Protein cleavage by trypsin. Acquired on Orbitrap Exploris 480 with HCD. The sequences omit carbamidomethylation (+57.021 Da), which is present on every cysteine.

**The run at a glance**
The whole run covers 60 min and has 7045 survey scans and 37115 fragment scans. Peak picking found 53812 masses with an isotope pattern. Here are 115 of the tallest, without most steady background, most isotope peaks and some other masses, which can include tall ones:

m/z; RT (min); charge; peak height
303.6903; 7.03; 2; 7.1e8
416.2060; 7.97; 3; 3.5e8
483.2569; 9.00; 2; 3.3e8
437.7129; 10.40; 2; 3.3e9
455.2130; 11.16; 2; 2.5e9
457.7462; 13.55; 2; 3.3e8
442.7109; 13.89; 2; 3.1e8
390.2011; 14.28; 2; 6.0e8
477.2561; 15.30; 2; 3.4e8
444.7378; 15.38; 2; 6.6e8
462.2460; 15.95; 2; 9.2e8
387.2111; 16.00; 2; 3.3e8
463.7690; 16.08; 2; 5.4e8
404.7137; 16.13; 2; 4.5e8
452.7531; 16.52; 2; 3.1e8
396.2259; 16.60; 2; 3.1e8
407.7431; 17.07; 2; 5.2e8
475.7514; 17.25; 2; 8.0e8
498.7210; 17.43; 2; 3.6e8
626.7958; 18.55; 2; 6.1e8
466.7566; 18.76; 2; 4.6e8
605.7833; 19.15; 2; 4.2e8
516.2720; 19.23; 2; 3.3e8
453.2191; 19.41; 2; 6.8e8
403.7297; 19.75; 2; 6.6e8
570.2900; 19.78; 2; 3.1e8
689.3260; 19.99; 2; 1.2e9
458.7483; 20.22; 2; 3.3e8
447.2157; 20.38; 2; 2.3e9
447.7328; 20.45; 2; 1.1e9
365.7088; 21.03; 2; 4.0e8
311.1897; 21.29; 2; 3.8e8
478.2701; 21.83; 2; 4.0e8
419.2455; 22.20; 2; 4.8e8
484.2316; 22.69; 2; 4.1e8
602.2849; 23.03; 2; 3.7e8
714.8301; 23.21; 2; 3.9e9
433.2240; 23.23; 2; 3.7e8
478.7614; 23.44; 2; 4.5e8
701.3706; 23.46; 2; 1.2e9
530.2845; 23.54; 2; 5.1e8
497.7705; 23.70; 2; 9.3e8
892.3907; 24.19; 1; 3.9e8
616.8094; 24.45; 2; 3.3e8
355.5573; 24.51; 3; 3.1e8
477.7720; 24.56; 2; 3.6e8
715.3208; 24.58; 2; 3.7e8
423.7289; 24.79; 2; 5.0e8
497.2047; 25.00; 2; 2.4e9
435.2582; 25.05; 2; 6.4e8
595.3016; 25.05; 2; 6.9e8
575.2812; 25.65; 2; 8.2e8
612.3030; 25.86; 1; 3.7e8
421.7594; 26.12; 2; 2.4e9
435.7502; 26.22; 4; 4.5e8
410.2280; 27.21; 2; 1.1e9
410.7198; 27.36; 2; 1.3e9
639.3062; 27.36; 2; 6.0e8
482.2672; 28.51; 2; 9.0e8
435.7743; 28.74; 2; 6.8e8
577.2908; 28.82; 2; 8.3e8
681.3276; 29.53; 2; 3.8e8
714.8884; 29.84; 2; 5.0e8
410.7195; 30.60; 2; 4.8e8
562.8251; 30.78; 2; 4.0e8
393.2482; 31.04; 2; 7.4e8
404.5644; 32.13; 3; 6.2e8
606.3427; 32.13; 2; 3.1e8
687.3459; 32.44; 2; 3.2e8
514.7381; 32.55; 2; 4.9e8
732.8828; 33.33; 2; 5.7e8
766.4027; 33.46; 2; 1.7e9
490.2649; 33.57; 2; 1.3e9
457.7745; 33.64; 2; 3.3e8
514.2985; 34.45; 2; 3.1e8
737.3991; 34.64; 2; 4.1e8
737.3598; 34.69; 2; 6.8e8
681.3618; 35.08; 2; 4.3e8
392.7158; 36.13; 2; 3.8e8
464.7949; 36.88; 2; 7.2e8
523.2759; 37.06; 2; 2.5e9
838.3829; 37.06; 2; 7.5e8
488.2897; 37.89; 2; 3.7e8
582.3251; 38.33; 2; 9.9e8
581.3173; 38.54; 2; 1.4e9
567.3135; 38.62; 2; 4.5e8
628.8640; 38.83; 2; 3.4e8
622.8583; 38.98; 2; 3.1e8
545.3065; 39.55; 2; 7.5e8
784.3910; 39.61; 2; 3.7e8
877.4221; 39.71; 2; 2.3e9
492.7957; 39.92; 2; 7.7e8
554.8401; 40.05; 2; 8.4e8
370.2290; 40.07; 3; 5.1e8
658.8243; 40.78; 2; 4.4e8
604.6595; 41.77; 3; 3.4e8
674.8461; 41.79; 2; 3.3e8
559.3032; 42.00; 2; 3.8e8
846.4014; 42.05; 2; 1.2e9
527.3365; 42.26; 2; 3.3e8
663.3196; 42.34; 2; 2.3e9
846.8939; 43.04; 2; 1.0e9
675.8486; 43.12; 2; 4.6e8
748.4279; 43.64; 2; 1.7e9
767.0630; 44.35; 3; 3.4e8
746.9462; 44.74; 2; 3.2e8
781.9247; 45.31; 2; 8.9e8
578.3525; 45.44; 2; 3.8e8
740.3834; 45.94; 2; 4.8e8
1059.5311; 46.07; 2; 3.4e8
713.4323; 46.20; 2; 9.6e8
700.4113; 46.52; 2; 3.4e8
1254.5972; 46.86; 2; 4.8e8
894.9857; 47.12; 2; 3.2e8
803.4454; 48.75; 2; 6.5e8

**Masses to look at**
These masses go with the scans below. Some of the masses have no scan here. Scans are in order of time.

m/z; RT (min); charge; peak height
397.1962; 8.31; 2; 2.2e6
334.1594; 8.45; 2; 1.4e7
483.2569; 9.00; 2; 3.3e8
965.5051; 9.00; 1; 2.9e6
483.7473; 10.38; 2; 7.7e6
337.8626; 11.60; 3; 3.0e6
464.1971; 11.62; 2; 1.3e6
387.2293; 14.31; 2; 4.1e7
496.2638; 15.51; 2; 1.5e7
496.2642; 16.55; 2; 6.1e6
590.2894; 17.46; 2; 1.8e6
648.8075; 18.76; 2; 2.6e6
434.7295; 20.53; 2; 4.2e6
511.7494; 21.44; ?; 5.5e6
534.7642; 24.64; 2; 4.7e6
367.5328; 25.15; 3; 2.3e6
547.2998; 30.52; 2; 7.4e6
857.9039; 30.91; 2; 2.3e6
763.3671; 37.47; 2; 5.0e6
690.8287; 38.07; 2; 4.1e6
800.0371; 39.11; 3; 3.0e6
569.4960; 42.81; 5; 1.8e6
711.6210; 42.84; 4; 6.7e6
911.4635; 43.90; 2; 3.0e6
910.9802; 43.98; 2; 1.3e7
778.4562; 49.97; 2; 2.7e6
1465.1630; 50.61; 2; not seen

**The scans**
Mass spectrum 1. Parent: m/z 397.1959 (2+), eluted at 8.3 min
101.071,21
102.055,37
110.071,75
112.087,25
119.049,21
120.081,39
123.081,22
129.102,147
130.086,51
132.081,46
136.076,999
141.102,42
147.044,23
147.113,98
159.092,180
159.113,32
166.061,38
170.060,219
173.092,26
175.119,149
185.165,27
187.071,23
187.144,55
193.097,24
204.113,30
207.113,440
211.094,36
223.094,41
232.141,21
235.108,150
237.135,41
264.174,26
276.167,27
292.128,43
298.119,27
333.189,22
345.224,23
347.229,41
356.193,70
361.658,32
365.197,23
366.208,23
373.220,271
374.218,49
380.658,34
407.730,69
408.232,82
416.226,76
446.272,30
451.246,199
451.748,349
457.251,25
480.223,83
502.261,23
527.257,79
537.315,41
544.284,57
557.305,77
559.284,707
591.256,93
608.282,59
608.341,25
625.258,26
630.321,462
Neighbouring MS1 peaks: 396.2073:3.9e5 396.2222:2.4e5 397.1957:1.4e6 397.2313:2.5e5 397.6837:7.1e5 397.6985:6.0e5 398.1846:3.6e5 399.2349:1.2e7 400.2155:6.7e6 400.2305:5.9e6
Ions assigned:
| m/z | ion |
|---|---|
| 175.119 | y(1) |
| 276.167 | y(2) |
| 373.220 | y(3) |
| 502.261 | y(4) |
| 559.284 | y(5) |
| 630.321 | y(6) |
| 235.108 | b(2) |
| 292.128 | b(3) |
| 356.193 | y(3)-NH3 |
| 207.113 | a(2) |
| 187.071 | int GE |
| 102.055 | imm(E) |
| 112.087 | imm(R-NH3) |
| 136.076 | imm(Y) |
Proposed sequence: YAGEPTR (prob. 99%)

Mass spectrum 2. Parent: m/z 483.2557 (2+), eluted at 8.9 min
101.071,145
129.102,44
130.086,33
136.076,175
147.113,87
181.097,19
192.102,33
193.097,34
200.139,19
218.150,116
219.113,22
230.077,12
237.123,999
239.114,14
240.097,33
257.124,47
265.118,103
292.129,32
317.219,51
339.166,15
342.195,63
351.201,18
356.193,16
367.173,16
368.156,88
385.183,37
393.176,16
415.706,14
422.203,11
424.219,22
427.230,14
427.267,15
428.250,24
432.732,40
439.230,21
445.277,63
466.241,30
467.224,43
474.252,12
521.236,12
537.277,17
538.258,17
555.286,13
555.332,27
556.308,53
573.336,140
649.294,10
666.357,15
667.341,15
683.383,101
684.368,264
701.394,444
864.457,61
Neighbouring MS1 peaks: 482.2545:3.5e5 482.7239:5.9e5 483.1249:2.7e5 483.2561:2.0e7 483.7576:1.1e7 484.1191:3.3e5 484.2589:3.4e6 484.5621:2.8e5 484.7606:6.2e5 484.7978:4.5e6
Ions assigned:
| m/z | ion |
|---|---|
| 147.113 | y(1) |
| 218.150 | y(2) |
| 317.219 | y(3) |
| 445.277 | y(4) |
| 573.336 | y(5) |
| 701.394 | y(6) |
| 351.201 | y(6)^2+ |
| 864.457 | y(7) |
| 432.732 | y(7)^2+ |
| 265.118 | b(2) |
| 393.176 | b(3) |
| 521.236 | b(4) |
| 649.294 | b(5) |
| 129.102 | y(1)-H2O |
| 130.086 | y(1)-NH3 |
| 200.139 | y(2)-H2O |
| 427.267 | y(4)-H2O |
| 428.250 | y(4)-NH3 |
| 556.308 | y(5)-NH3 |
| 684.368 | y(6)-NH3 |
| 424.219 | y(7)-NH3^2+ |
| 237.123 | a(2) |
| 474.252 | p-H2O^2+ |
| 257.124 | int QQ |
| 292.129 | int YQ |
| 356.193 | int QQV |
| 385.183 | int QQQ |
| 427.230 | int QQVA |
| 101.071 | imm(Q) |
| 136.076 | imm(Y) |
Proposed sequence: TYQQQVAK (prob. 99%)

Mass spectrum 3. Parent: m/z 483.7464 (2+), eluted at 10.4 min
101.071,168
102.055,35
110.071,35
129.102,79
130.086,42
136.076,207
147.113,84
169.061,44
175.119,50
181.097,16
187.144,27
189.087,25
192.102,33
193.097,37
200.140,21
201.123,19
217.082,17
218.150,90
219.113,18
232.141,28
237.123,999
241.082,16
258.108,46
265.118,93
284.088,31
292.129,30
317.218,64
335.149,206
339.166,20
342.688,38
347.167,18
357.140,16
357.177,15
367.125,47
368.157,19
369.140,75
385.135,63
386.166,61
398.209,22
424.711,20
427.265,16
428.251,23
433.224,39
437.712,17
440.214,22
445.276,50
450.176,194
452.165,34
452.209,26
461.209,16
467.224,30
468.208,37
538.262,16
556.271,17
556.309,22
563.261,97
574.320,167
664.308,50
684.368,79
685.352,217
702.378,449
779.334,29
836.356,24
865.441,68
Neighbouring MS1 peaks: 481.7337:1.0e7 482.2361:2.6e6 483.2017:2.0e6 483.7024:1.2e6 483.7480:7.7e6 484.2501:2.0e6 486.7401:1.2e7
Relative to scan 2, the neutral mass is about 0.98 Da heavier. Recurring here: scan 2's b(2), y(1), y(2), y(3) and y(4). Moved by the same mass, divided by the ion's charge: scan 2's y(5) to 574.320, y(6) to 702.378, y(7) to 865.441, y(7)^2+ to 433.224.
Ions assigned:
| m/z | ion |
|---|---|
| 147.113 | y(1) |
| 218.150 | y(2) |
| 317.218 | y(3) |
| 445.276 | y(4) |
| 574.320 | y(5) |
| 702.378 | y(6) |
| 865.441 | y(7) |
| 433.224 | y(7)^2+ |
| 265.118 | b(2) |
| 129.102 | y(1)-H2O |
| 130.086 | y(1)-NH3 |
| 200.140 | y(2)-H2O |
| 201.123 | y(2)-NH3 |
| 427.265 | y(4)-H2O |
| 428.251 | y(4)-NH3 |
| 685.352 | y(6)-NH3 |
| 424.711 | y(7)-NH3^2+ |
| 237.123 | a(2) |
| 258.108 | int QQ(deam) |
| 292.129 | int YQ |
| 357.177 | int Q(deam)QV |
| 386.166 | int QQ(deam)Q |
| 101.071 | imm(Q) |
| 136.076 | imm(Y) |
Proposed sequence: TYQQ(deam)QVAK (prob. 99%)

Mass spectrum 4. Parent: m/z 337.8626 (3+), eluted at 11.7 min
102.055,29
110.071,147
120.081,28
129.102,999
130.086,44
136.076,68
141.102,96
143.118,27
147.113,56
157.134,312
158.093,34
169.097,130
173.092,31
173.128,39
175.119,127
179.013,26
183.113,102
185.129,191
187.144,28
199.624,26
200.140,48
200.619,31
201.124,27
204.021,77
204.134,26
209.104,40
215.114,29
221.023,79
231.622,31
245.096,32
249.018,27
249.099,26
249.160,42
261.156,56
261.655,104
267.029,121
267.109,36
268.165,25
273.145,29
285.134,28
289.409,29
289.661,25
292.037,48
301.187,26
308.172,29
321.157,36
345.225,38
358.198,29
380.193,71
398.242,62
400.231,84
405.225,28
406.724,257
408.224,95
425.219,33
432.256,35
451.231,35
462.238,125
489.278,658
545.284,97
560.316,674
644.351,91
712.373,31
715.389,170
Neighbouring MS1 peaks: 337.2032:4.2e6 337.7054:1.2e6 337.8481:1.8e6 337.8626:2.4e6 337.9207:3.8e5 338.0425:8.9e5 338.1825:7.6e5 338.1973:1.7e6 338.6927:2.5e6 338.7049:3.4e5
Ions assigned:
| m/z | ion |
|---|---|
| 147.113 | y(1) |
| 204.134 | y(2) |
| 261.156 | y(3) |
| 408.224 | y(4) |
| 545.284 | y(5) |
| 273.145 | y(5)^2+ |
| 644.351 | y(6) |
| 715.389 | y(7) |
| 358.198 | y(7)^2+ |
| 406.724 | y(8)^2+ |
| 200.140 | b(2) |
| 129.102 | y(1)-H2O |
| 130.086 | y(1)-NH3 |
| 183.113 | b(2)-NH3 |
| 268.165 | int PAV |
| 308.172 | int AVH |
| 405.225 | int PAVH |
| 110.071 | imm(H) |
| 120.081 | imm(F) |
Proposed sequence: AKPAVHFGGK (prob. 99%)

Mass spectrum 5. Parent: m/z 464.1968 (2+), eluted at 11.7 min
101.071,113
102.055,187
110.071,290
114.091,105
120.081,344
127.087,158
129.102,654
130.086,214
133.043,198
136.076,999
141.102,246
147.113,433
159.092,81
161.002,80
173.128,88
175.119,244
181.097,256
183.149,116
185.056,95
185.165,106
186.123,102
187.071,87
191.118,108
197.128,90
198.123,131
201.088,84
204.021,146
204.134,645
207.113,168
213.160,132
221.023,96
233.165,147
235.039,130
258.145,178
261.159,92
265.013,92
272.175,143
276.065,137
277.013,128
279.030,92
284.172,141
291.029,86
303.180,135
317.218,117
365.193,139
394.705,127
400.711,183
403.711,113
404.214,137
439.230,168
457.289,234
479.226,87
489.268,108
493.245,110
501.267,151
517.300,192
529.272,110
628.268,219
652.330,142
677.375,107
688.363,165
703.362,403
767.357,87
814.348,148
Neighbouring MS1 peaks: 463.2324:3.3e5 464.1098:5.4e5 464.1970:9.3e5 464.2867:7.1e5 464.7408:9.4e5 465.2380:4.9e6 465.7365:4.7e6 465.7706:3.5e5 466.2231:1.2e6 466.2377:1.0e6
Ions assigned:
| m/z | ion |
|---|---|
| 147.113 | y(1) |
| 489.268 | y(4) |
| 652.330 | y(5) |
| 767.357 | y(6) |
| 276.065 | b(2) |
| 129.102 | y(1)-H2O |
| 130.086 | y(1)-NH3 |
| 258.145 | y(2)-NH3 |
| 133.043 | a(1) |
| 101.071 | imm(Q) |
| 136.076 | imm(Y) |
Proposed sequence: CDYDVQK (prob. 98%)

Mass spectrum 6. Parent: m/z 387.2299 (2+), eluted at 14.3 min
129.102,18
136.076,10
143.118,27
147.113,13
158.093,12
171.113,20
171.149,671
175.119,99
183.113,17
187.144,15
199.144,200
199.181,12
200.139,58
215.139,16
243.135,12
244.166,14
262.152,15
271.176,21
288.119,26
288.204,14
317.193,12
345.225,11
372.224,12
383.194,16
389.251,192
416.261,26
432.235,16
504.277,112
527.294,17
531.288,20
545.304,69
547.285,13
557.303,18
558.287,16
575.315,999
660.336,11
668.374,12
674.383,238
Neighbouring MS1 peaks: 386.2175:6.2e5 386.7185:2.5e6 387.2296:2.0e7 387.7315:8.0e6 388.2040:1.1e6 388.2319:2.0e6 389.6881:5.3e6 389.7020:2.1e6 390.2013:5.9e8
Ions assigned:
| m/z | ion |
|---|---|
| 175.119 | y(1) |
| 288.204 | y(2) |
| 389.251 | y(3) |
| 504.277 | y(4) |
| 575.315 | y(5) |
| 674.383 | y(6) |
| 199.144 | b(2) |
| 158.093 | y(1)-NH3 |
| 271.176 | y(2)-NH3 |
| 372.224 | y(3)-NH3 |
| 557.303 | y(5)-H2O |
| 558.287 | y(5)-NH3 |
| 171.149 | a(2) |
| 143.118 | int VA-CO |
| 171.113 | int VA |
| 187.144 | int TI-CO |
| 215.139 | int TI |
| 288.119 | int ADT |
Proposed sequence: VVADTIR (prob. 99%)

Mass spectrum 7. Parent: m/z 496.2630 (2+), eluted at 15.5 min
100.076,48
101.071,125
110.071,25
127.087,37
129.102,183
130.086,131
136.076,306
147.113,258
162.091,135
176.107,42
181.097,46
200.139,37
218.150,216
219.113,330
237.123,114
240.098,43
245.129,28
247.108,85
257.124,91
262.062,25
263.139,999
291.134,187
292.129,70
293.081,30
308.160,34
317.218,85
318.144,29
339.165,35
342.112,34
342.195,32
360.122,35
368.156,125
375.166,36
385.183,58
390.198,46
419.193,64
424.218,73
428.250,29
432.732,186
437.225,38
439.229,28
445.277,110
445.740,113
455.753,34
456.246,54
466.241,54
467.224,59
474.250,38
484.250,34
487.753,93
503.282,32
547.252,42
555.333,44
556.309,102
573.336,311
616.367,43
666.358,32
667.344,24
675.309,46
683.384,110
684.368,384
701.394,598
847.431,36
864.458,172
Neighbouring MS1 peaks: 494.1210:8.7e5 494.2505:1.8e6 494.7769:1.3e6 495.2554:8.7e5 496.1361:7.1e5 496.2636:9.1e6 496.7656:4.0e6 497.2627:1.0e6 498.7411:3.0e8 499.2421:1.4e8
Relative to scan 2, the neutral mass is about 26.01 Da heavier. Recurring here: scan 2's y(1), y(2), y(3), y(4), y(5), y(6), y(7) and y(7)^2+. Shifted by that mass: that scan's b(2) to 291.134, b(3) to 419.193, b(4) to 547.252, b(5) to 675.309.
Ions assigned:
| m/z | ion |
|---|---|
| 147.113 | y(1) |
| 218.150 | y(2) |
| 317.218 | y(3) |
| 445.277 | y(4) |
| 573.336 | y(5) |
| 701.394 | y(6) |
| 864.458 | y(7) |
| 432.732 | y(7)^2+ |
| 291.134 | b(2) |
| 419.193 | b(3) |
| 547.252 | b(4) |
| 675.309 | b(5) |
| 129.102 | y(1)-H2O |
| 130.086 | y(1)-NH3 |
| 200.139 | y(2)-H2O |
| 428.250 | y(4)-NH3 |
| 556.309 | y(5)-NH3 |
| 684.368 | y(6)-NH3 |
| 847.431 | y(7)-NH3 |
| 424.218 | y(7)-NH3^2+ |
| 100.076 | a(1) |
| 263.139 | a(2) |
| 487.753 | p-NH3^2+ |
| 257.124 | int QQ |
| 292.129 | int YQ |
| 385.183 | int QQQ |
| 484.250 | int QQQV |
| 101.071 | imm(Q) |
| 136.076 | imm(Y) |
Proposed sequence: (+26)-TYQQQVAK (prob. 80%)

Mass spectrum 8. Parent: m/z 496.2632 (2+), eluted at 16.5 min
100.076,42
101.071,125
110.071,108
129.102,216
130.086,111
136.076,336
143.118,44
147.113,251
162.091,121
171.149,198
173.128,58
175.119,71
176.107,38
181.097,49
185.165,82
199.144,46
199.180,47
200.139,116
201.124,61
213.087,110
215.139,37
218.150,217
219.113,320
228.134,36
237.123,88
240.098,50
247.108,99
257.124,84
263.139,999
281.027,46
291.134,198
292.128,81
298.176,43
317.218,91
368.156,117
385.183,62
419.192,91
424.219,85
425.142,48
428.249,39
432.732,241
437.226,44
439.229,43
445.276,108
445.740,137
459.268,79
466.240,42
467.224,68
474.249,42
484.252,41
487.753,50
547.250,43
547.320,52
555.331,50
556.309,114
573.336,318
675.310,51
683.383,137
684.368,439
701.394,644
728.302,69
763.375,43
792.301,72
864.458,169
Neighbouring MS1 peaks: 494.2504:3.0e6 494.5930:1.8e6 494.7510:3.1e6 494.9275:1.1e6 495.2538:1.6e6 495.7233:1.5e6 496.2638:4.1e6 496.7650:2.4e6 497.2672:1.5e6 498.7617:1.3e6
Against scan 2, the neutral mass is about 26.01 Da heavier. The peaks in common include scan 2's y(1), y(2), y(3), y(4), y(5), y(6), y(7) and y(7)^2+. Moved by the same mass: scan 2's b(2) to 291.134, b(3) to 419.192, b(4) to 547.250, b(5) to 675.310.
Ions assigned:
| m/z | ion |
|---|---|
| 147.113 | y(1) |
| 218.150 | y(2) |
| 317.218 | y(3) |
| 445.276 | y(4) |
| 573.336 | y(5) |
| 701.394 | y(6) |
| 864.458 | y(7) |
| 432.732 | y(7)^2+ |
| 291.134 | b(2) |
| 419.192 | b(3) |
| 547.250 | b(4) |
| 675.310 | b(5) |
| 129.102 | y(1)-H2O |
| 130.086 | y(1)-NH3 |
| 200.139 | y(2)-H2O |
| 201.124 | y(2)-NH3 |
| 428.249 | y(4)-NH3 |
| 556.309 | y(5)-NH3 |
| 684.368 | y(6)-NH3 |
| 424.219 | y(7)-NH3^2+ |
| 100.076 | a(1) |
| 263.139 | a(2) |
| 487.753 | p-NH3^2+ |
| 228.134 | int QV |
| 257.124 | int QQ |
| 292.128 | int YQ |
| 385.183 | int QQQ |
| 484.252 | int QQQV |
| 101.071 | imm(Q) |
| 136.076 | imm(Y) |
Proposed sequence: (+26)-TYQQQVAK (prob. 85%)

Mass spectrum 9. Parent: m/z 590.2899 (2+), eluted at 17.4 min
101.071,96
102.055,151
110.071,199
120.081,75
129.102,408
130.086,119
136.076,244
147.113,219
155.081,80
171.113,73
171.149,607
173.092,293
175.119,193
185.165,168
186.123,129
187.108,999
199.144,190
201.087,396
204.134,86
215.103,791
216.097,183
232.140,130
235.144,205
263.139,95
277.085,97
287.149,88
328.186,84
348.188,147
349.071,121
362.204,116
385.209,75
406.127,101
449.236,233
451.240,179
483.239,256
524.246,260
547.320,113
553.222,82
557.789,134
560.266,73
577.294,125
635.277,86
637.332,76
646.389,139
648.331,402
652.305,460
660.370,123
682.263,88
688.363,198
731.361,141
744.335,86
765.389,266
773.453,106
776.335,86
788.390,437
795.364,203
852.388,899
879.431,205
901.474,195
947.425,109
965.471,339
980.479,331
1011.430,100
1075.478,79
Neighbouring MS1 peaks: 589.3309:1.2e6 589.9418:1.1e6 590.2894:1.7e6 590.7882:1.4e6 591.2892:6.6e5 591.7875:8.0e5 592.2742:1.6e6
Ions assigned:
| m/z | ion |
|---|---|
| 147.113 | y(1) |
| 204.134 | y(2) |
| 348.188 | y(4) |
| 449.236 | y(5) |
| 577.294 | y(6) |
| 648.331 | y(7) |
| 795.364 | y(8) |
| 852.388 | y(9) |
| 965.471 | y(10) |
| 483.239 | y(10)^2+ |
| 215.103 | b(2) |
| 328.186 | b(3) |
| 385.209 | b(4) |
| 129.102 | y(1)-H2O |
| 130.086 | y(1)-NH3 |
| 186.123 | y(2)-H2O |
| 560.266 | y(6)-NH3 |
| 788.390 | y(9)-CH4SO |
| 901.474 | y(10)-CH4SO |
| 451.240 | y(10)-CH4SO^2+ |
| 187.108 | a(2) |
| 101.071 | imm(Q) |
Proposed sequence: DVLGM(ox)AQTGSGK (prob. 99%)

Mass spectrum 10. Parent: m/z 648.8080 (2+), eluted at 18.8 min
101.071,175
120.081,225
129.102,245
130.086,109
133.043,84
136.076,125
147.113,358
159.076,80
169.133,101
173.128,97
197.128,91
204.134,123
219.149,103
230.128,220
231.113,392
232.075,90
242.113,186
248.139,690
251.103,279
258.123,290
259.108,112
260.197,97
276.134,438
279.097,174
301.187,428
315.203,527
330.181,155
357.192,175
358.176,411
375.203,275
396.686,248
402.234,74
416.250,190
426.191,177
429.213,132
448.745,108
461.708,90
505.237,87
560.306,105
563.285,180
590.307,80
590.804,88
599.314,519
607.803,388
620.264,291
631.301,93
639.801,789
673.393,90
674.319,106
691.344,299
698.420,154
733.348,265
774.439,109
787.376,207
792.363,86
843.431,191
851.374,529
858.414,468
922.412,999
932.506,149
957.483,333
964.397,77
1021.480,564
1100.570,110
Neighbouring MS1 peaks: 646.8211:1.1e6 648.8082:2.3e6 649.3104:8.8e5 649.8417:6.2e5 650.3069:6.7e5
Ions assigned:
| m/z | ion |
|---|---|
| 147.113 | y(1) |
| 315.203 | y(3) |
| 416.250 | y(4) |
| 563.285 | y(5) |
| 691.344 | y(6) |
| 851.374 | y(7) |
| 426.191 | y(7)^2+ |
| 922.412 | y(8) |
| 461.708 | y(8)^2+ |
| 1021.480 | y(9) |
| 276.134 | b(2) |
| 375.203 | b(3) |
| 129.102 | y(1)-H2O |
| 130.086 | y(1)-NH3 |
| 674.319 | y(6)-NH3 |
| 787.376 | y(7)-CH4SO |
| 858.414 | y(8)-CH4SO |
| 957.483 | y(9)-CH4SO |
| 258.123 | b(2)-H2O |
| 259.108 | b(2)-NH3 |
| 357.192 | b(3)-H2O |
| 358.176 | b(3)-NH3 |
| 429.213 | b(4)-NH3 |
| 964.397 | b(8)-H2O |
| 101.071 | a(1) |
| 248.139 | a(2) |
| 639.801 | p-H2O^2+ |
| 232.075 | int AC |
| 120.081 | imm(F) |
| 133.043 | imm(C(cam)) |
Proposed sequence: QFVACQM(ox)TPAK (prob. 99%)

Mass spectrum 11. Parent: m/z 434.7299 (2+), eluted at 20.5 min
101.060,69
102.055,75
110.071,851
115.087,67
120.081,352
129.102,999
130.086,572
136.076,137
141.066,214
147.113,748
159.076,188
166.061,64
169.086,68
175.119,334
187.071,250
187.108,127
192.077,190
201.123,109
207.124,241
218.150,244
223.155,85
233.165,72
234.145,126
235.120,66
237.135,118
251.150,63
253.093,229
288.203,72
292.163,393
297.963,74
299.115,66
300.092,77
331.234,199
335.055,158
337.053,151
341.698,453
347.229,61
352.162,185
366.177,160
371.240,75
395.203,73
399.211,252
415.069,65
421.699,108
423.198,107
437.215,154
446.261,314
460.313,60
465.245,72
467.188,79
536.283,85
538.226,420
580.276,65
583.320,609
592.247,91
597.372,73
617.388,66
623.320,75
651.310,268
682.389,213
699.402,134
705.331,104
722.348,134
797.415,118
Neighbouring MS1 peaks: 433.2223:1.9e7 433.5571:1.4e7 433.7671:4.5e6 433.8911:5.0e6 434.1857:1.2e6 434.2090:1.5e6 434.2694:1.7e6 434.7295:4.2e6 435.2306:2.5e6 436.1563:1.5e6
Ions assigned:
| m/z | ion |
|---|---|
| 147.113 | y(1) |
| 218.150 | y(2) |
| 331.234 | y(3) |
| 446.261 | y(4) |
| 583.320 | y(5) |
| 292.163 | y(5)^2+ |
| 682.389 | y(6) |
| 341.698 | y(6)^2+ |
| 187.071 | b(2) |
| 423.198 | b(4) |
| 538.226 | b(5) |
| 651.310 | b(6) |
| 722.348 | b(7) |
| 129.102 | y(1)-H2O |
| 130.086 | y(1)-NH3 |
| 201.123 | y(2)-NH3 |
| 159.076 | a(2) |
| 395.203 | a(4) |
| 237.135 | int VH |
| 253.093 | int HD |
| 352.162 | int VHD |
| 366.177 | int HDL |
| 437.215 | int HDLA |
| 465.245 | int VHDL |
| 110.071 | imm(H) |
Proposed sequence: DAVHDLAK (prob. 70%) / DVAHDLAK (prob. 5%)
The peaks leave doubt about the order of one residue pair.

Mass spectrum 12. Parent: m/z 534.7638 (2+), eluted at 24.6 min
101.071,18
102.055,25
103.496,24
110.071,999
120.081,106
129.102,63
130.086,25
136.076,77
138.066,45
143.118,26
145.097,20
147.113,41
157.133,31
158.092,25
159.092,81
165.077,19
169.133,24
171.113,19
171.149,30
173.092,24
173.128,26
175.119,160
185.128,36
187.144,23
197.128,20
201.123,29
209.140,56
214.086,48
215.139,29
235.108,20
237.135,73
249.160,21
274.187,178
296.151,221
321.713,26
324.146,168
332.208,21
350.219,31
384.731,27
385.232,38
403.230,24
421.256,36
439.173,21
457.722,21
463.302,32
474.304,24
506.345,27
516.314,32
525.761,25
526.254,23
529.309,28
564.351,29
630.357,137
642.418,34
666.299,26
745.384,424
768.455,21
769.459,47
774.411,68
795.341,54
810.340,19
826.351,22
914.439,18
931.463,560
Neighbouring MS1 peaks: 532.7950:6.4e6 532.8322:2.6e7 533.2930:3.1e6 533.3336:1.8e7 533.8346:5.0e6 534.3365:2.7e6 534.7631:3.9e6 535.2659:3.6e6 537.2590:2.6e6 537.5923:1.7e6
Ions assigned:
| m/z | ion |
|---|---|
| 175.119 | y(1) |
| 274.187 | y(2) |
| 403.230 | y(3) |
| 516.314 | y(4) |
| 630.357 | y(5) |
| 745.384 | y(6) |
| 931.463 | y(7) |
| 324.146 | b(2) |
| 439.173 | b(3) |
| 666.299 | b(5) |
| 795.341 | b(6) |
| 158.092 | y(1)-NH3 |
| 914.439 | y(7)-NH3 |
| 457.722 | y(7)-NH3^2+ |
| 296.151 | a(2) |
| 525.761 | p-H2O^2+ |
| 526.254 | p-NH3^2+ |
| 102.055 | imm(E) |
| 110.071 | imm(H) |
| 159.092 | imm(W) |
Proposed sequence: HWDNIEVR (prob. 99%)

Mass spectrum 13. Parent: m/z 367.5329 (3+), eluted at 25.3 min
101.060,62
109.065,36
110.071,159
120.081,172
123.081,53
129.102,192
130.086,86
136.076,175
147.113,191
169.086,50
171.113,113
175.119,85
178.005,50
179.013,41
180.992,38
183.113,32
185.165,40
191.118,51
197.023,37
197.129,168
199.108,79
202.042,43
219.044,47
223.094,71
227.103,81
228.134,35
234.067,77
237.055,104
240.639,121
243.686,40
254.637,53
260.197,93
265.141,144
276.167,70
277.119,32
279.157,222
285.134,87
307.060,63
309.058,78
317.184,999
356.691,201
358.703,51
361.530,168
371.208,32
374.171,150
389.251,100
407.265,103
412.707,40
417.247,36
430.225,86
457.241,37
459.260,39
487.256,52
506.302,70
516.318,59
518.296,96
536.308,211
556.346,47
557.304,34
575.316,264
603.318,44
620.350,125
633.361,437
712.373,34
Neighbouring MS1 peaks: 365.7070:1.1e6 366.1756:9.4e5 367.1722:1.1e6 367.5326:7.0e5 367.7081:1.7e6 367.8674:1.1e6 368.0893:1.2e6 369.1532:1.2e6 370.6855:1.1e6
Ions assigned:
| m/z | ion |
|---|---|
| 175.119 | y(1) |
| 276.167 | y(2) |
| 389.251 | y(3) |
| 518.296 | y(4) |
| 575.316 | y(5) |
| 712.373 | y(6) |
| 356.691 | y(6)^2+ |
| 430.225 | y(7)^2+ |
| 557.304 | y(5)-H2O |
| 279.157 | y(5)-H2O^2+ |
| 371.208 | b(3)-H2O |
| 254.637 | b(4)-H2O^2+ |
| 361.530 | p-H2O^3+ |
| 110.071 | imm(H) |
| 120.081 | imm(F) |
Proposed sequence: QLFHGELTR (prob. 99%)

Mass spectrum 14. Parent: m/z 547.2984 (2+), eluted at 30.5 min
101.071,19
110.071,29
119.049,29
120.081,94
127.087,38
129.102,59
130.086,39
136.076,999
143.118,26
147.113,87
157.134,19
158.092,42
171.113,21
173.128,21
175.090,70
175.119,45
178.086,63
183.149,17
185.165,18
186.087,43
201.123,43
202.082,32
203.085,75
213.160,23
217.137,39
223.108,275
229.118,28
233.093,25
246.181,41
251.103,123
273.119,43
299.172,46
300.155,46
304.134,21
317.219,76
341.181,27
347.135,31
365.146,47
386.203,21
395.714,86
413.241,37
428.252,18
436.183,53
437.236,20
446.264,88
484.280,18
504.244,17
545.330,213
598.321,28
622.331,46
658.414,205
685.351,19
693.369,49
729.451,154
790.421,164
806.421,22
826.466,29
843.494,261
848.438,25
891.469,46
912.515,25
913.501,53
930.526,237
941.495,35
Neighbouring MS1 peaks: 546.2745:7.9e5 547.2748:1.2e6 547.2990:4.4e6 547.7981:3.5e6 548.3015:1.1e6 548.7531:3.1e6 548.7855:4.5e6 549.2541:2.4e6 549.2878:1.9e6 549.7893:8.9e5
Ions assigned:
| m/z | ion |
|---|---|
| 147.113 | y(1) |
| 246.181 | y(2) |
| 317.219 | y(3) |
| 446.264 | y(4) |
| 545.330 | y(5) |
| 658.414 | y(6) |
| 729.451 | y(7) |
| 843.494 | y(8) |
| 930.526 | y(9) |
| 251.103 | b(2) |
| 365.146 | b(3) |
| 436.183 | b(4) |
| 129.102 | y(1)-H2O |
| 130.086 | y(1)-NH3 |
| 428.252 | y(4)-H2O |
| 826.466 | y(8)-NH3 |
| 413.241 | y(8)-H2O^2+ |
| 912.515 | y(9)-H2O |
| 913.501 | y(9)-NH3 |
| 233.093 | b(2)-H2O |
| 347.135 | b(3)-H2O |
| 223.108 | a(2) |
| 143.118 | int AV-CO |
| 158.092 | int NA-CO |
| 171.113 | int AV |
| 185.165 | int IV-CO |
| 186.087 | int NA |
| 201.123 | int VE-CO |
| 202.082 | int SN |
| 213.160 | int IV |
| 229.118 | int VE |
| 273.119 | int SNA |
| 299.172 | int NAI |
| 300.155 | int VEA |
| 386.203 | int SNAI |
| 136.076 | imm(Y) |
Proposed sequence: YSNAIVEAVK (prob. 99%)

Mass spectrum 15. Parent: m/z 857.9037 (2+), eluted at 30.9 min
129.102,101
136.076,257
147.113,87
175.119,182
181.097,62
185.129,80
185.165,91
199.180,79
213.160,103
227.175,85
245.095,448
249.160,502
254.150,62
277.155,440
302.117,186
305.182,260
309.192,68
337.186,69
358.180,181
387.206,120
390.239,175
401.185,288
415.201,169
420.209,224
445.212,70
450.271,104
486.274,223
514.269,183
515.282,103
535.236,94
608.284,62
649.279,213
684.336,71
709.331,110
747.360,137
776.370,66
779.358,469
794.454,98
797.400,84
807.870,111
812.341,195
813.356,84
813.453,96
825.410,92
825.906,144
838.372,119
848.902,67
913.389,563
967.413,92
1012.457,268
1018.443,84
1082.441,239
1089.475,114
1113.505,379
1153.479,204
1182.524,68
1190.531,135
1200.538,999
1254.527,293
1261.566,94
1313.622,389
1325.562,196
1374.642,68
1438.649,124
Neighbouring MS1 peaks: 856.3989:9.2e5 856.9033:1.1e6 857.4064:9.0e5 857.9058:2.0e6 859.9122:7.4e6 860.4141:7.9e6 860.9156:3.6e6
Ions assigned:
| m/z | ion |
|---|---|
| 175.119 | y(1) |
| 608.284 | y(6) |
| 709.331 | y(7) |
| 838.372 | y(8) |
| 967.413 | y(9) |
| 1082.441 | y(10) |
| 1153.479 | y(11) |
| 1254.527 | y(12) |
| 1325.562 | y(13) |
| 1438.649 | y(14) |
| 776.370 | y(15)^2+ |
| 277.155 | b(2) |
| 390.239 | b(3) |
| 1018.443 | y(10)-CH4SO |
| 1089.475 | y(11)-CH4SO |
| 1190.531 | y(12)-CH4SO |
| 1261.566 | y(13)-CH4SO |
| 1374.642 | y(14)-CH4SO |
| 249.160 | a(2) |
| 825.906 | p-CH4SO^2+ |
| 848.902 | p-H2O^2+ |
| 136.076 | imm(Y) |
Proposed sequence: YILATADEETSM(ox)AGAR (prob. 99%)

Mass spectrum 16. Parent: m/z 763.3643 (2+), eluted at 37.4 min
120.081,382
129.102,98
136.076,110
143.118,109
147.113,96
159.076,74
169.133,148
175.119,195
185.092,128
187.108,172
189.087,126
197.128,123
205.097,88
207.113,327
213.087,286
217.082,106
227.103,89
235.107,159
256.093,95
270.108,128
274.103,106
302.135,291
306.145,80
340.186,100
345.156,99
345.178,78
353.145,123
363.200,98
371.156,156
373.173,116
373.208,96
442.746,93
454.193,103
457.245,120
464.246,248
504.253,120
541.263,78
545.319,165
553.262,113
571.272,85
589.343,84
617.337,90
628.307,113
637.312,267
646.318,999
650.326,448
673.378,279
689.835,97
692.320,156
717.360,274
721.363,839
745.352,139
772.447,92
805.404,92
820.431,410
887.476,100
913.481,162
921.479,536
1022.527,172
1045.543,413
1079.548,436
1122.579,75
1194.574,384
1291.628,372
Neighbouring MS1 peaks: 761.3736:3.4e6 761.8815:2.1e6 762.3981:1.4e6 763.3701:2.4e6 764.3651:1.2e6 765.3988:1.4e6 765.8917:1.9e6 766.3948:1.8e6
Ions assigned:
| m/z | ion |
|---|---|
| 175.119 | y(1) |
| 363.200 | y(3) |
| 464.246 | y(4) |
| 650.326 | y(5) |
| 721.363 | y(6) |
| 820.431 | y(7) |
| 921.479 | y(8) |
| 1022.527 | y(9) |
| 1079.548 | y(10) |
| 1194.574 | y(11) |
| 1291.628 | y(12) |
| 646.318 | y(12)^2+ |
| 689.835 | y(13)^2+ |
| 235.107 | b(2) |
| 637.312 | y(12)-H2O^2+ |
| 207.113 | a(2) |
| 159.076 | int GT |
| 185.092 | int SP |
| 189.087 | int TS |
| 213.087 | int PD |
| 256.093 | int DGT-H2O |
| 270.108 | int PDG |
| 274.103 | int DGT |
| 371.156 | int PDGT |
| 373.208 | int TTVA |
| 571.272 | int PDGTTV |
| 120.081 | imm(F) |
Proposed sequence: FSPDGTTVAWTSTR (prob. 99%)

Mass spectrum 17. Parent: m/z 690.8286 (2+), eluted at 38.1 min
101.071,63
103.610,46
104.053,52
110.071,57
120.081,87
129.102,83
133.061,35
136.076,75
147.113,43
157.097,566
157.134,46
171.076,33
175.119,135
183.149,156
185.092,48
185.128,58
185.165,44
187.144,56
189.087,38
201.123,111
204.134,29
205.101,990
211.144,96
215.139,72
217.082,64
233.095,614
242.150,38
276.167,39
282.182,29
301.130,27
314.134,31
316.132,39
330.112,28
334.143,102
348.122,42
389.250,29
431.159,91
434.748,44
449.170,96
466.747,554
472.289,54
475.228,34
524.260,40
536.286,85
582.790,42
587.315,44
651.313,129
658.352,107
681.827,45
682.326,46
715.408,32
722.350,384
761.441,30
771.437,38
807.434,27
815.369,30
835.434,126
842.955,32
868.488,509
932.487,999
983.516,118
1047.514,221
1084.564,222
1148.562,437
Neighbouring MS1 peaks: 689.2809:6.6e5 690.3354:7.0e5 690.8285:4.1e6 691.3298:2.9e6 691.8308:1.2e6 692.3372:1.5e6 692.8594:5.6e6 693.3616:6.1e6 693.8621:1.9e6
Ions assigned:
| m/z | ion |
|---|---|
| 175.119 | y(1) |
| 276.167 | y(2) |
| 389.250 | y(3) |
| 536.286 | y(4) |
| 651.313 | y(5) |
| 722.350 | y(6) |
| 835.434 | y(7) |
| 932.487 | y(8) |
| 466.747 | y(8)^2+ |
| 1047.514 | y(9) |
| 524.260 | y(9)^2+ |
| 1148.562 | y(10) |
| 233.095 | b(2) |
| 334.143 | b(3) |
| 449.170 | b(4) |
| 472.289 | y(4)-CH4SO |
| 587.315 | y(5)-CH4SO |
| 658.352 | y(6)-CH4SO |
| 771.437 | y(7)-CH4SO |
| 868.488 | y(8)-CH4SO |
| 434.748 | y(8)-CH4SO^2+ |
| 983.516 | y(9)-CH4SO |
| 1084.564 | y(10)-CH4SO |
| 316.132 | b(3)-H2O |
| 431.159 | b(4)-H2O |
| 205.101 | a(2) |
| 681.827 | p-H2O^2+ |
| 157.134 | int IA-CO |
| 183.149 | int PI-CO |
| 185.128 | int IA |
| 187.144 | int LT-CO |
| 189.087 | int TD-CO |
| 211.144 | int PI |
| 215.139 | int LT |
| 217.082 | int TD |
| 282.182 | int PIA |
| 314.134 | int TDP |
| 330.112 | int MTD-H2O |
| 348.122 | int MTD |
| 104.053 | imm(M) |
| 682.326 | p-H2O^2+ iso1 |
Proposed sequence: TMTDPIADM(ox)LTR (prob. 99%)

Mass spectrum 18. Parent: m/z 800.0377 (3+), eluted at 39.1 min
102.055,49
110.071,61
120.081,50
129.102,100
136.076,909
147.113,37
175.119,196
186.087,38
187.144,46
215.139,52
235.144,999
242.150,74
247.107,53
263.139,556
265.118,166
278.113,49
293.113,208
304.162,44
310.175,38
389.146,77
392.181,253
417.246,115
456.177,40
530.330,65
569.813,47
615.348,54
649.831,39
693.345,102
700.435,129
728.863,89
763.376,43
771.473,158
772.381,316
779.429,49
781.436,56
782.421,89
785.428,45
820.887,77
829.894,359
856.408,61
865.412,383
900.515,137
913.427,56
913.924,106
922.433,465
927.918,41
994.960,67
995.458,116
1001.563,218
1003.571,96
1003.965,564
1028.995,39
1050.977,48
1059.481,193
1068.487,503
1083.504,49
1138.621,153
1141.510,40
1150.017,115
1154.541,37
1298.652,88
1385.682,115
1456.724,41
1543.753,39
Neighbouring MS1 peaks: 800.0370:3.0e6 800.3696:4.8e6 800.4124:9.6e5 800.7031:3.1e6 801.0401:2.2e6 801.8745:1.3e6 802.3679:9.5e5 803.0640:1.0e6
Ions assigned:
| m/z | ion |
|---|---|
| 175.119 | y(1) |
| 304.162 | y(2) |
| 417.246 | y(3) |
| 530.330 | y(4) |
| 700.435 | y(6) |
| 771.473 | y(7) |
| 900.515 | y(8) |
| 1001.563 | y(9) |
| 1138.621 | y(10) |
| 569.813 | y(10)^2+ |
| 1298.652 | y(11) |
| 649.831 | y(11)^2+ |
| 1385.682 | y(12) |
| 693.345 | y(12)^2+ |
| 1456.724 | y(13) |
| 728.863 | y(13)^2+ |
| 1543.753 | y(14) |
| 772.381 | y(14)^2+ |
| 829.894 | y(15)^2+ |
| 865.412 | y(16)^2+ |
| 922.433 | y(17)^2+ |
| 1003.965 | y(18)^2+ |
| 1068.487 | y(19)^2+ |
| 1150.017 | y(20)^2+ |
| 263.139 | b(2) |
| 392.181 | b(3) |
| 763.376 | y(14)-H2O^2+ |
| 820.887 | y(15)-H2O^2+ |
| 856.408 | y(16)-H2O^2+ |
| 913.427 | y(17)-H2O^2+ |
| 913.924 | y(17)-NH3^2+ |
| 994.960 | y(18)-H2O^2+ |
| 995.458 | y(18)-NH3^2+ |
| 1059.481 | y(19)-H2O^2+ |
| 1141.510 | y(20)-NH3^2+ |
| 235.144 | a(2) |
| 186.087 | int NA |
| 242.150 | int AGL |
| 265.118 | int YE-CO |
| 278.113 | int YN |
| 293.113 | int YE |
| 456.177 | int YEY |
| 102.055 | imm(E) |
| 110.071 | imm(H) |
| 136.076 | imm(Y) |
Proposed sequence: VYEYNADSASCHTEAGLILER (prob. 99%)

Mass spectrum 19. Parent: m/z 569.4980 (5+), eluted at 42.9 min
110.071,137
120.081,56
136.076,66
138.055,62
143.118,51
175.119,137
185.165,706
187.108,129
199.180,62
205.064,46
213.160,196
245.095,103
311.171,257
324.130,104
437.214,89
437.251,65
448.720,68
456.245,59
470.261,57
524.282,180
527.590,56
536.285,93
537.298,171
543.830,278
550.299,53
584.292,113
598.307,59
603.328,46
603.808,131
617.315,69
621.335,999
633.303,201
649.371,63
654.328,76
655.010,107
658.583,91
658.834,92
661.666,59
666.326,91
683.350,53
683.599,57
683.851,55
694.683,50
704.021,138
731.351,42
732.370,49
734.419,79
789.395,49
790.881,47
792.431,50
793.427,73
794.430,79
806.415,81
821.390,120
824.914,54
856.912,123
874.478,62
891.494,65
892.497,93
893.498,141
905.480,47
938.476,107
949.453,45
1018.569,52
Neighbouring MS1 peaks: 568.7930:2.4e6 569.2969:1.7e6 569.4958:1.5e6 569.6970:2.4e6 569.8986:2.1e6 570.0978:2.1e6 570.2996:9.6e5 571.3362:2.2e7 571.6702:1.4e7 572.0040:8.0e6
Ions assigned:
| m/z | ion |
|---|---|
| 175.119 | y(1) |
| 437.251 | y(3) |
| 524.282 | y(4) |
| 621.335 | y(5) |
| 311.171 | y(5)^2+ |
| 734.419 | y(6) |
| 938.476 | y(8) |
| 821.390 | y(15)^2+ |
| 856.912 | y(16)^2+ |
| 694.683 | y(20)^3+ |
| 732.370 | y(21)^3+ |
| 213.160 | b(2) |
| 536.285 | b(5) |
| 649.371 | b(6) |
| 1018.569 | b(10) |
| 598.307 | b(18)^3+ |
| 655.010 | b(20)^3+ |
| 704.021 | b(21)^3+ |
| 603.328 | y(5)-H2O |
| 874.478 | y(8)-CH4SO |
| 789.395 | y(15)-CH4SO^2+ |
| 824.914 | y(16)-CH4SO^2+ |
| 185.165 | a(2) |
| 205.064 | int GM(ox) |
| 324.130 | int ADH |
| 437.214 | int ADHL |
| 110.071 | imm(H) |
| 136.076 | imm(Y) |
Proposed sequence: LVADHLIAANLAGHDSHGIGM(ox)IPSYVR (prob. 99%)

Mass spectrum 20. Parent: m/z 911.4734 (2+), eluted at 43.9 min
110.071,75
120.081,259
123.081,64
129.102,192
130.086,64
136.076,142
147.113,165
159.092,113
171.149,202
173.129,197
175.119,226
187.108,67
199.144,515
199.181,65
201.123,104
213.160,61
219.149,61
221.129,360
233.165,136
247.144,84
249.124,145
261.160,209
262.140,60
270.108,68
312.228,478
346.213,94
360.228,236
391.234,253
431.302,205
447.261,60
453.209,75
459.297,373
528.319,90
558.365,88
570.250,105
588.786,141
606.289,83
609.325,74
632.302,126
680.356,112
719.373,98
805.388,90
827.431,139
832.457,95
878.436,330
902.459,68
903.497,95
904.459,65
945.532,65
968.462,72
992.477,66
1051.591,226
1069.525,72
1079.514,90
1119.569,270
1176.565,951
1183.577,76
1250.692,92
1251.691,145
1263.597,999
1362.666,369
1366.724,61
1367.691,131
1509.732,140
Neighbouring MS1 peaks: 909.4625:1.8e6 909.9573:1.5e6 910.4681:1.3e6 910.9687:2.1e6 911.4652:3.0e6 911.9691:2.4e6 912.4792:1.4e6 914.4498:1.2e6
Ions assigned:
| m/z | ion |
|---|---|
| 175.119 | y(1) |
| 453.209 | y(3) |
| 878.436 | y(8) |
| 992.477 | y(9) |
| 1079.514 | y(10) |
| 1176.565 | y(11) |
| 588.786 | y(11)^2+ |
| 1263.597 | y(12) |
| 632.302 | y(12)^2+ |
| 1362.666 | y(13) |
| 1509.732 | y(14) |
| 199.144 | b(2) |
| 312.228 | b(3) |
| 459.297 | b(4) |
| 558.365 | b(5) |
| 606.289 | y(5)-NH3 |
| 171.149 | a(2) |
| 431.302 | a(4) |
| 902.459 | p-NH3^2+ |
| 187.108 | int VS |
| 213.160 | int VL |
| 219.149 | int FV-CO |
| 233.165 | int LF-CO |
| 247.144 | int FV |
| 261.160 | int LF |
| 360.228 | int VLF |
| 447.261 | int LFVS |
| 120.081 | imm(F) |
| 136.076 | imm(Y) |
Proposed sequence: VVLFVSPSNPTGAVYDR at M+1 (prob. 90%)

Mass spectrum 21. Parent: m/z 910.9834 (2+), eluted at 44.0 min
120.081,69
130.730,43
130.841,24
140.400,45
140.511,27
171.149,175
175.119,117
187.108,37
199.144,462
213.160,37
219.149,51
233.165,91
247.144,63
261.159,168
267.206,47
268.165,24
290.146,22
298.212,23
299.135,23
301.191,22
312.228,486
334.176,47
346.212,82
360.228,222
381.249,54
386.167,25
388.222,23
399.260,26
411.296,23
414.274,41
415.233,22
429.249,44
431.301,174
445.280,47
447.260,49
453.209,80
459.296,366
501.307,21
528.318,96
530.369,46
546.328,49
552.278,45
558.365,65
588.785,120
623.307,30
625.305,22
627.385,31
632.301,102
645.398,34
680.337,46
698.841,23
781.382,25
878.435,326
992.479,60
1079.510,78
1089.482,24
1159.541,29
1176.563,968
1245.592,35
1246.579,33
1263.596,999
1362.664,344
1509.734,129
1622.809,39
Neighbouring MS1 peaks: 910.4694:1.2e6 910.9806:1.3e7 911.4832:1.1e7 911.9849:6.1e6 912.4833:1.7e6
Ions assigned:
| m/z | ion |
|---|---|
| 175.119 | y(1) |
| 290.146 | y(2) |
| 453.209 | y(3) |
| 552.278 | y(4) |
| 680.337 | y(6) |
| 781.382 | y(7) |
| 878.435 | y(8) |
| 992.479 | y(9) |
| 1079.510 | y(10) |
| 1176.563 | y(11) |
| 588.785 | y(11)^2+ |
| 1263.596 | y(12) |
| 632.301 | y(12)^2+ |
| 1362.664 | y(13) |
| 1509.734 | y(14) |
| 1622.809 | y(15) |
| 199.144 | b(2) |
| 312.228 | b(3) |
| 459.296 | b(4) |
| 558.365 | b(5) |
| 645.398 | b(6) |
| 1159.541 | y(11)-NH3 |
| 1245.592 | y(12)-H2O |
| 1246.579 | y(12)-NH3 |
| 627.385 | b(6)-H2O |
| 171.149 | a(2) |
| 431.301 | a(4) |
| 530.369 | a(5) |
| 187.108 | int VS |
| 213.160 | int VL |
| 219.149 | int FV-CO |
| 233.165 | int LF-CO |
| 247.144 | int FV |
| 261.159 | int LF |
| 299.135 | int PSN |
| 334.176 | int FVS |
| 360.228 | int VLF |
| 386.167 | int SPSN |
| 447.260 | int LFVS |
| 120.081 | imm(F) |
Proposed sequence: VVLFVSPSNPTGAVYDR (prob. 99%)

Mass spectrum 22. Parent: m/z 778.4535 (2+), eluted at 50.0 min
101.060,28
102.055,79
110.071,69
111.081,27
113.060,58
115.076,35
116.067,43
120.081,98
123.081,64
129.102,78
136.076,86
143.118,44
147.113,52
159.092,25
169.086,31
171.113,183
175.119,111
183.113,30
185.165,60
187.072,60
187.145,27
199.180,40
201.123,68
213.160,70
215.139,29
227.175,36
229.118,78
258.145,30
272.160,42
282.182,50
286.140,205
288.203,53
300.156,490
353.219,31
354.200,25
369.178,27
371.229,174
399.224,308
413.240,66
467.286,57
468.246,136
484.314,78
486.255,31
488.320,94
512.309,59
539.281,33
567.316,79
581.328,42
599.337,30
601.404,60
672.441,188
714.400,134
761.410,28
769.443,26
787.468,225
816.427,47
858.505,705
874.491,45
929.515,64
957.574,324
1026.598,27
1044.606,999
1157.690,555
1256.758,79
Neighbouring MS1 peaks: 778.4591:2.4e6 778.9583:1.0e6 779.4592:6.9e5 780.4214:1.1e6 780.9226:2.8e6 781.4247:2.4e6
Ions assigned:
| m/z | ion |
|---|---|
| 175.119 | y(1) |
| 288.203 | y(2) |
| 488.320 | y(4) |
| 601.404 | y(5) |
| 672.441 | y(6) |
| 787.468 | y(7) |
| 858.505 | y(8) |
| 957.574 | y(9) |
| 1044.606 | y(10) |
| 1157.690 | y(11) |
| 1256.758 | y(12) |
| 171.113 | b(2) |
| 300.156 | b(3) |
| 399.224 | b(4) |
| 512.309 | b(5) |
| 599.337 | b(6) |
| 769.443 | b(8) |
| 1026.598 | y(10)-H2O |
| 581.328 | b(6)-H2O |
| 143.118 | a(2) |
| 272.160 | a(3) |
| 371.229 | a(4) |
| 484.314 | a(5) |
| 183.113 | int LS-H2O |
| 185.165 | int VL-CO |
| 187.072 | int GE |
| 187.145 | int IT-CO |
| 201.123 | int LS |
| 213.160 | int VL |
| 215.139 | int IT |
| 229.118 | int EV |
| 258.145 | int SVA |
| 286.140 | int GEV |
| 102.055 | imm(E) |
Proposed sequence: LGEVLSVADAITVIR (prob. 99%)
Further peaks fit a co-eluting peptide: KAM(ox)LGDIAILTGGTVISEEVGLK, charge 3, m/z 777.77; its peaks: y(1) 147.113, y(7) 761.410, b(8) 816.427, y(8) 874.491, b(9) 929.515

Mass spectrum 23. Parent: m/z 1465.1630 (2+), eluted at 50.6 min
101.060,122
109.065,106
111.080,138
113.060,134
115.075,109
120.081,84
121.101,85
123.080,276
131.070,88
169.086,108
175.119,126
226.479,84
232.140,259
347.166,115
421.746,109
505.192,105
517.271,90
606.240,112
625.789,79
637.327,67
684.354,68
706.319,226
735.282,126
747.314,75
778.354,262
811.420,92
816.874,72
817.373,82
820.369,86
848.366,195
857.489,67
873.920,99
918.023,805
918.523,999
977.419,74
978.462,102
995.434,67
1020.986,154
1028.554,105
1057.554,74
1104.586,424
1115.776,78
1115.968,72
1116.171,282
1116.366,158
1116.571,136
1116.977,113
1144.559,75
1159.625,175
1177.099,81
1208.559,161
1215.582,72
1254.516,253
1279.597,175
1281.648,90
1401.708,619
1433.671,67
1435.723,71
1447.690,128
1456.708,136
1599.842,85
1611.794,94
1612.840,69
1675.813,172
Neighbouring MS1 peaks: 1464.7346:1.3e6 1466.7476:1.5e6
Ions assigned:
| m/z | ion |
|---|---|
| 175.119 | y(1) |
| 232.140 | y(2) |
| 347.166 | y(3) |
| 517.271 | y(5) |
| 778.354 | y(8) |
| 978.462 | y(10) |
| 1208.559 | y(12) |
| 1279.597 | y(13) |
| 1675.813 | y(16) |
| 606.240 | b(5) |
| 735.282 | b(6) |
| 848.366 | b(7) |
| 995.434 | b(8) |
| 1254.516 | b(11) |
| 1144.559 | y(12)-CH4SO |
| 977.419 | b(8)-H2O |
| 820.369 | a(7) |
| 505.192 | int PEYD |
| 747.314 | int PEYDEL |
| 120.081 | imm(F) |
Proposed sequence: TPEYDELFSGDPIWATESIGGM(ox)GLDGR (prob. 99%)

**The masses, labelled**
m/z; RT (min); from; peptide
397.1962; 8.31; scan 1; YAGEPTR
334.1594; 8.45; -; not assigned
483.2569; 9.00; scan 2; TYQQQVAK
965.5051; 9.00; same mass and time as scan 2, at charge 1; TYQQQVAK
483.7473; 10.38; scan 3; TYQQ(deam)QVAK
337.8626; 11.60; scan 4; AKPAVHFGGK
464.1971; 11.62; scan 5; CDYDVQK
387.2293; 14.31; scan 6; VVADTIR
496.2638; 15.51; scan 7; (+26)-TYQQQVAK (uncertain)
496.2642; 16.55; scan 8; (+26)-TYQQQVAK
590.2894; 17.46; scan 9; DVLGM(ox)AQTGSGK
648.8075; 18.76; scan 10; QFVACQM(ox)TPAK
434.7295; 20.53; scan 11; DAVHDLAK (uncertain)
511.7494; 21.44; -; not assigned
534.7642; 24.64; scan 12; HWDNIEVR
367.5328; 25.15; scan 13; QLFHGELTR
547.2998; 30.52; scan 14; YSNAIVEAVK
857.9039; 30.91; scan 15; YILATADEETSM(ox)AGAR
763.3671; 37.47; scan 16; FSPDGTTVAWTSTR
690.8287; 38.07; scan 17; TMTDPIADM(ox)LTR
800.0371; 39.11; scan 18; VYEYNADSASCHTEAGLILER
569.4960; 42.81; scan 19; LVADHLIAANLAGHDSHGIGM(ox)IPSYVR
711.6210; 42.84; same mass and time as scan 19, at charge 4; LVADHLIAANLAGHDSHGIGM(ox)IPSYVR
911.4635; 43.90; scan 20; VVLFVSPSNPTGAVYDR at M+1
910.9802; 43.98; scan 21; VVLFVSPSNPTGAVYDR
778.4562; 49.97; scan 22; LGEVLSVADAITVIR
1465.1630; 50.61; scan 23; TPEYDELFSGDPIWATESIGGM(ox)GLDGR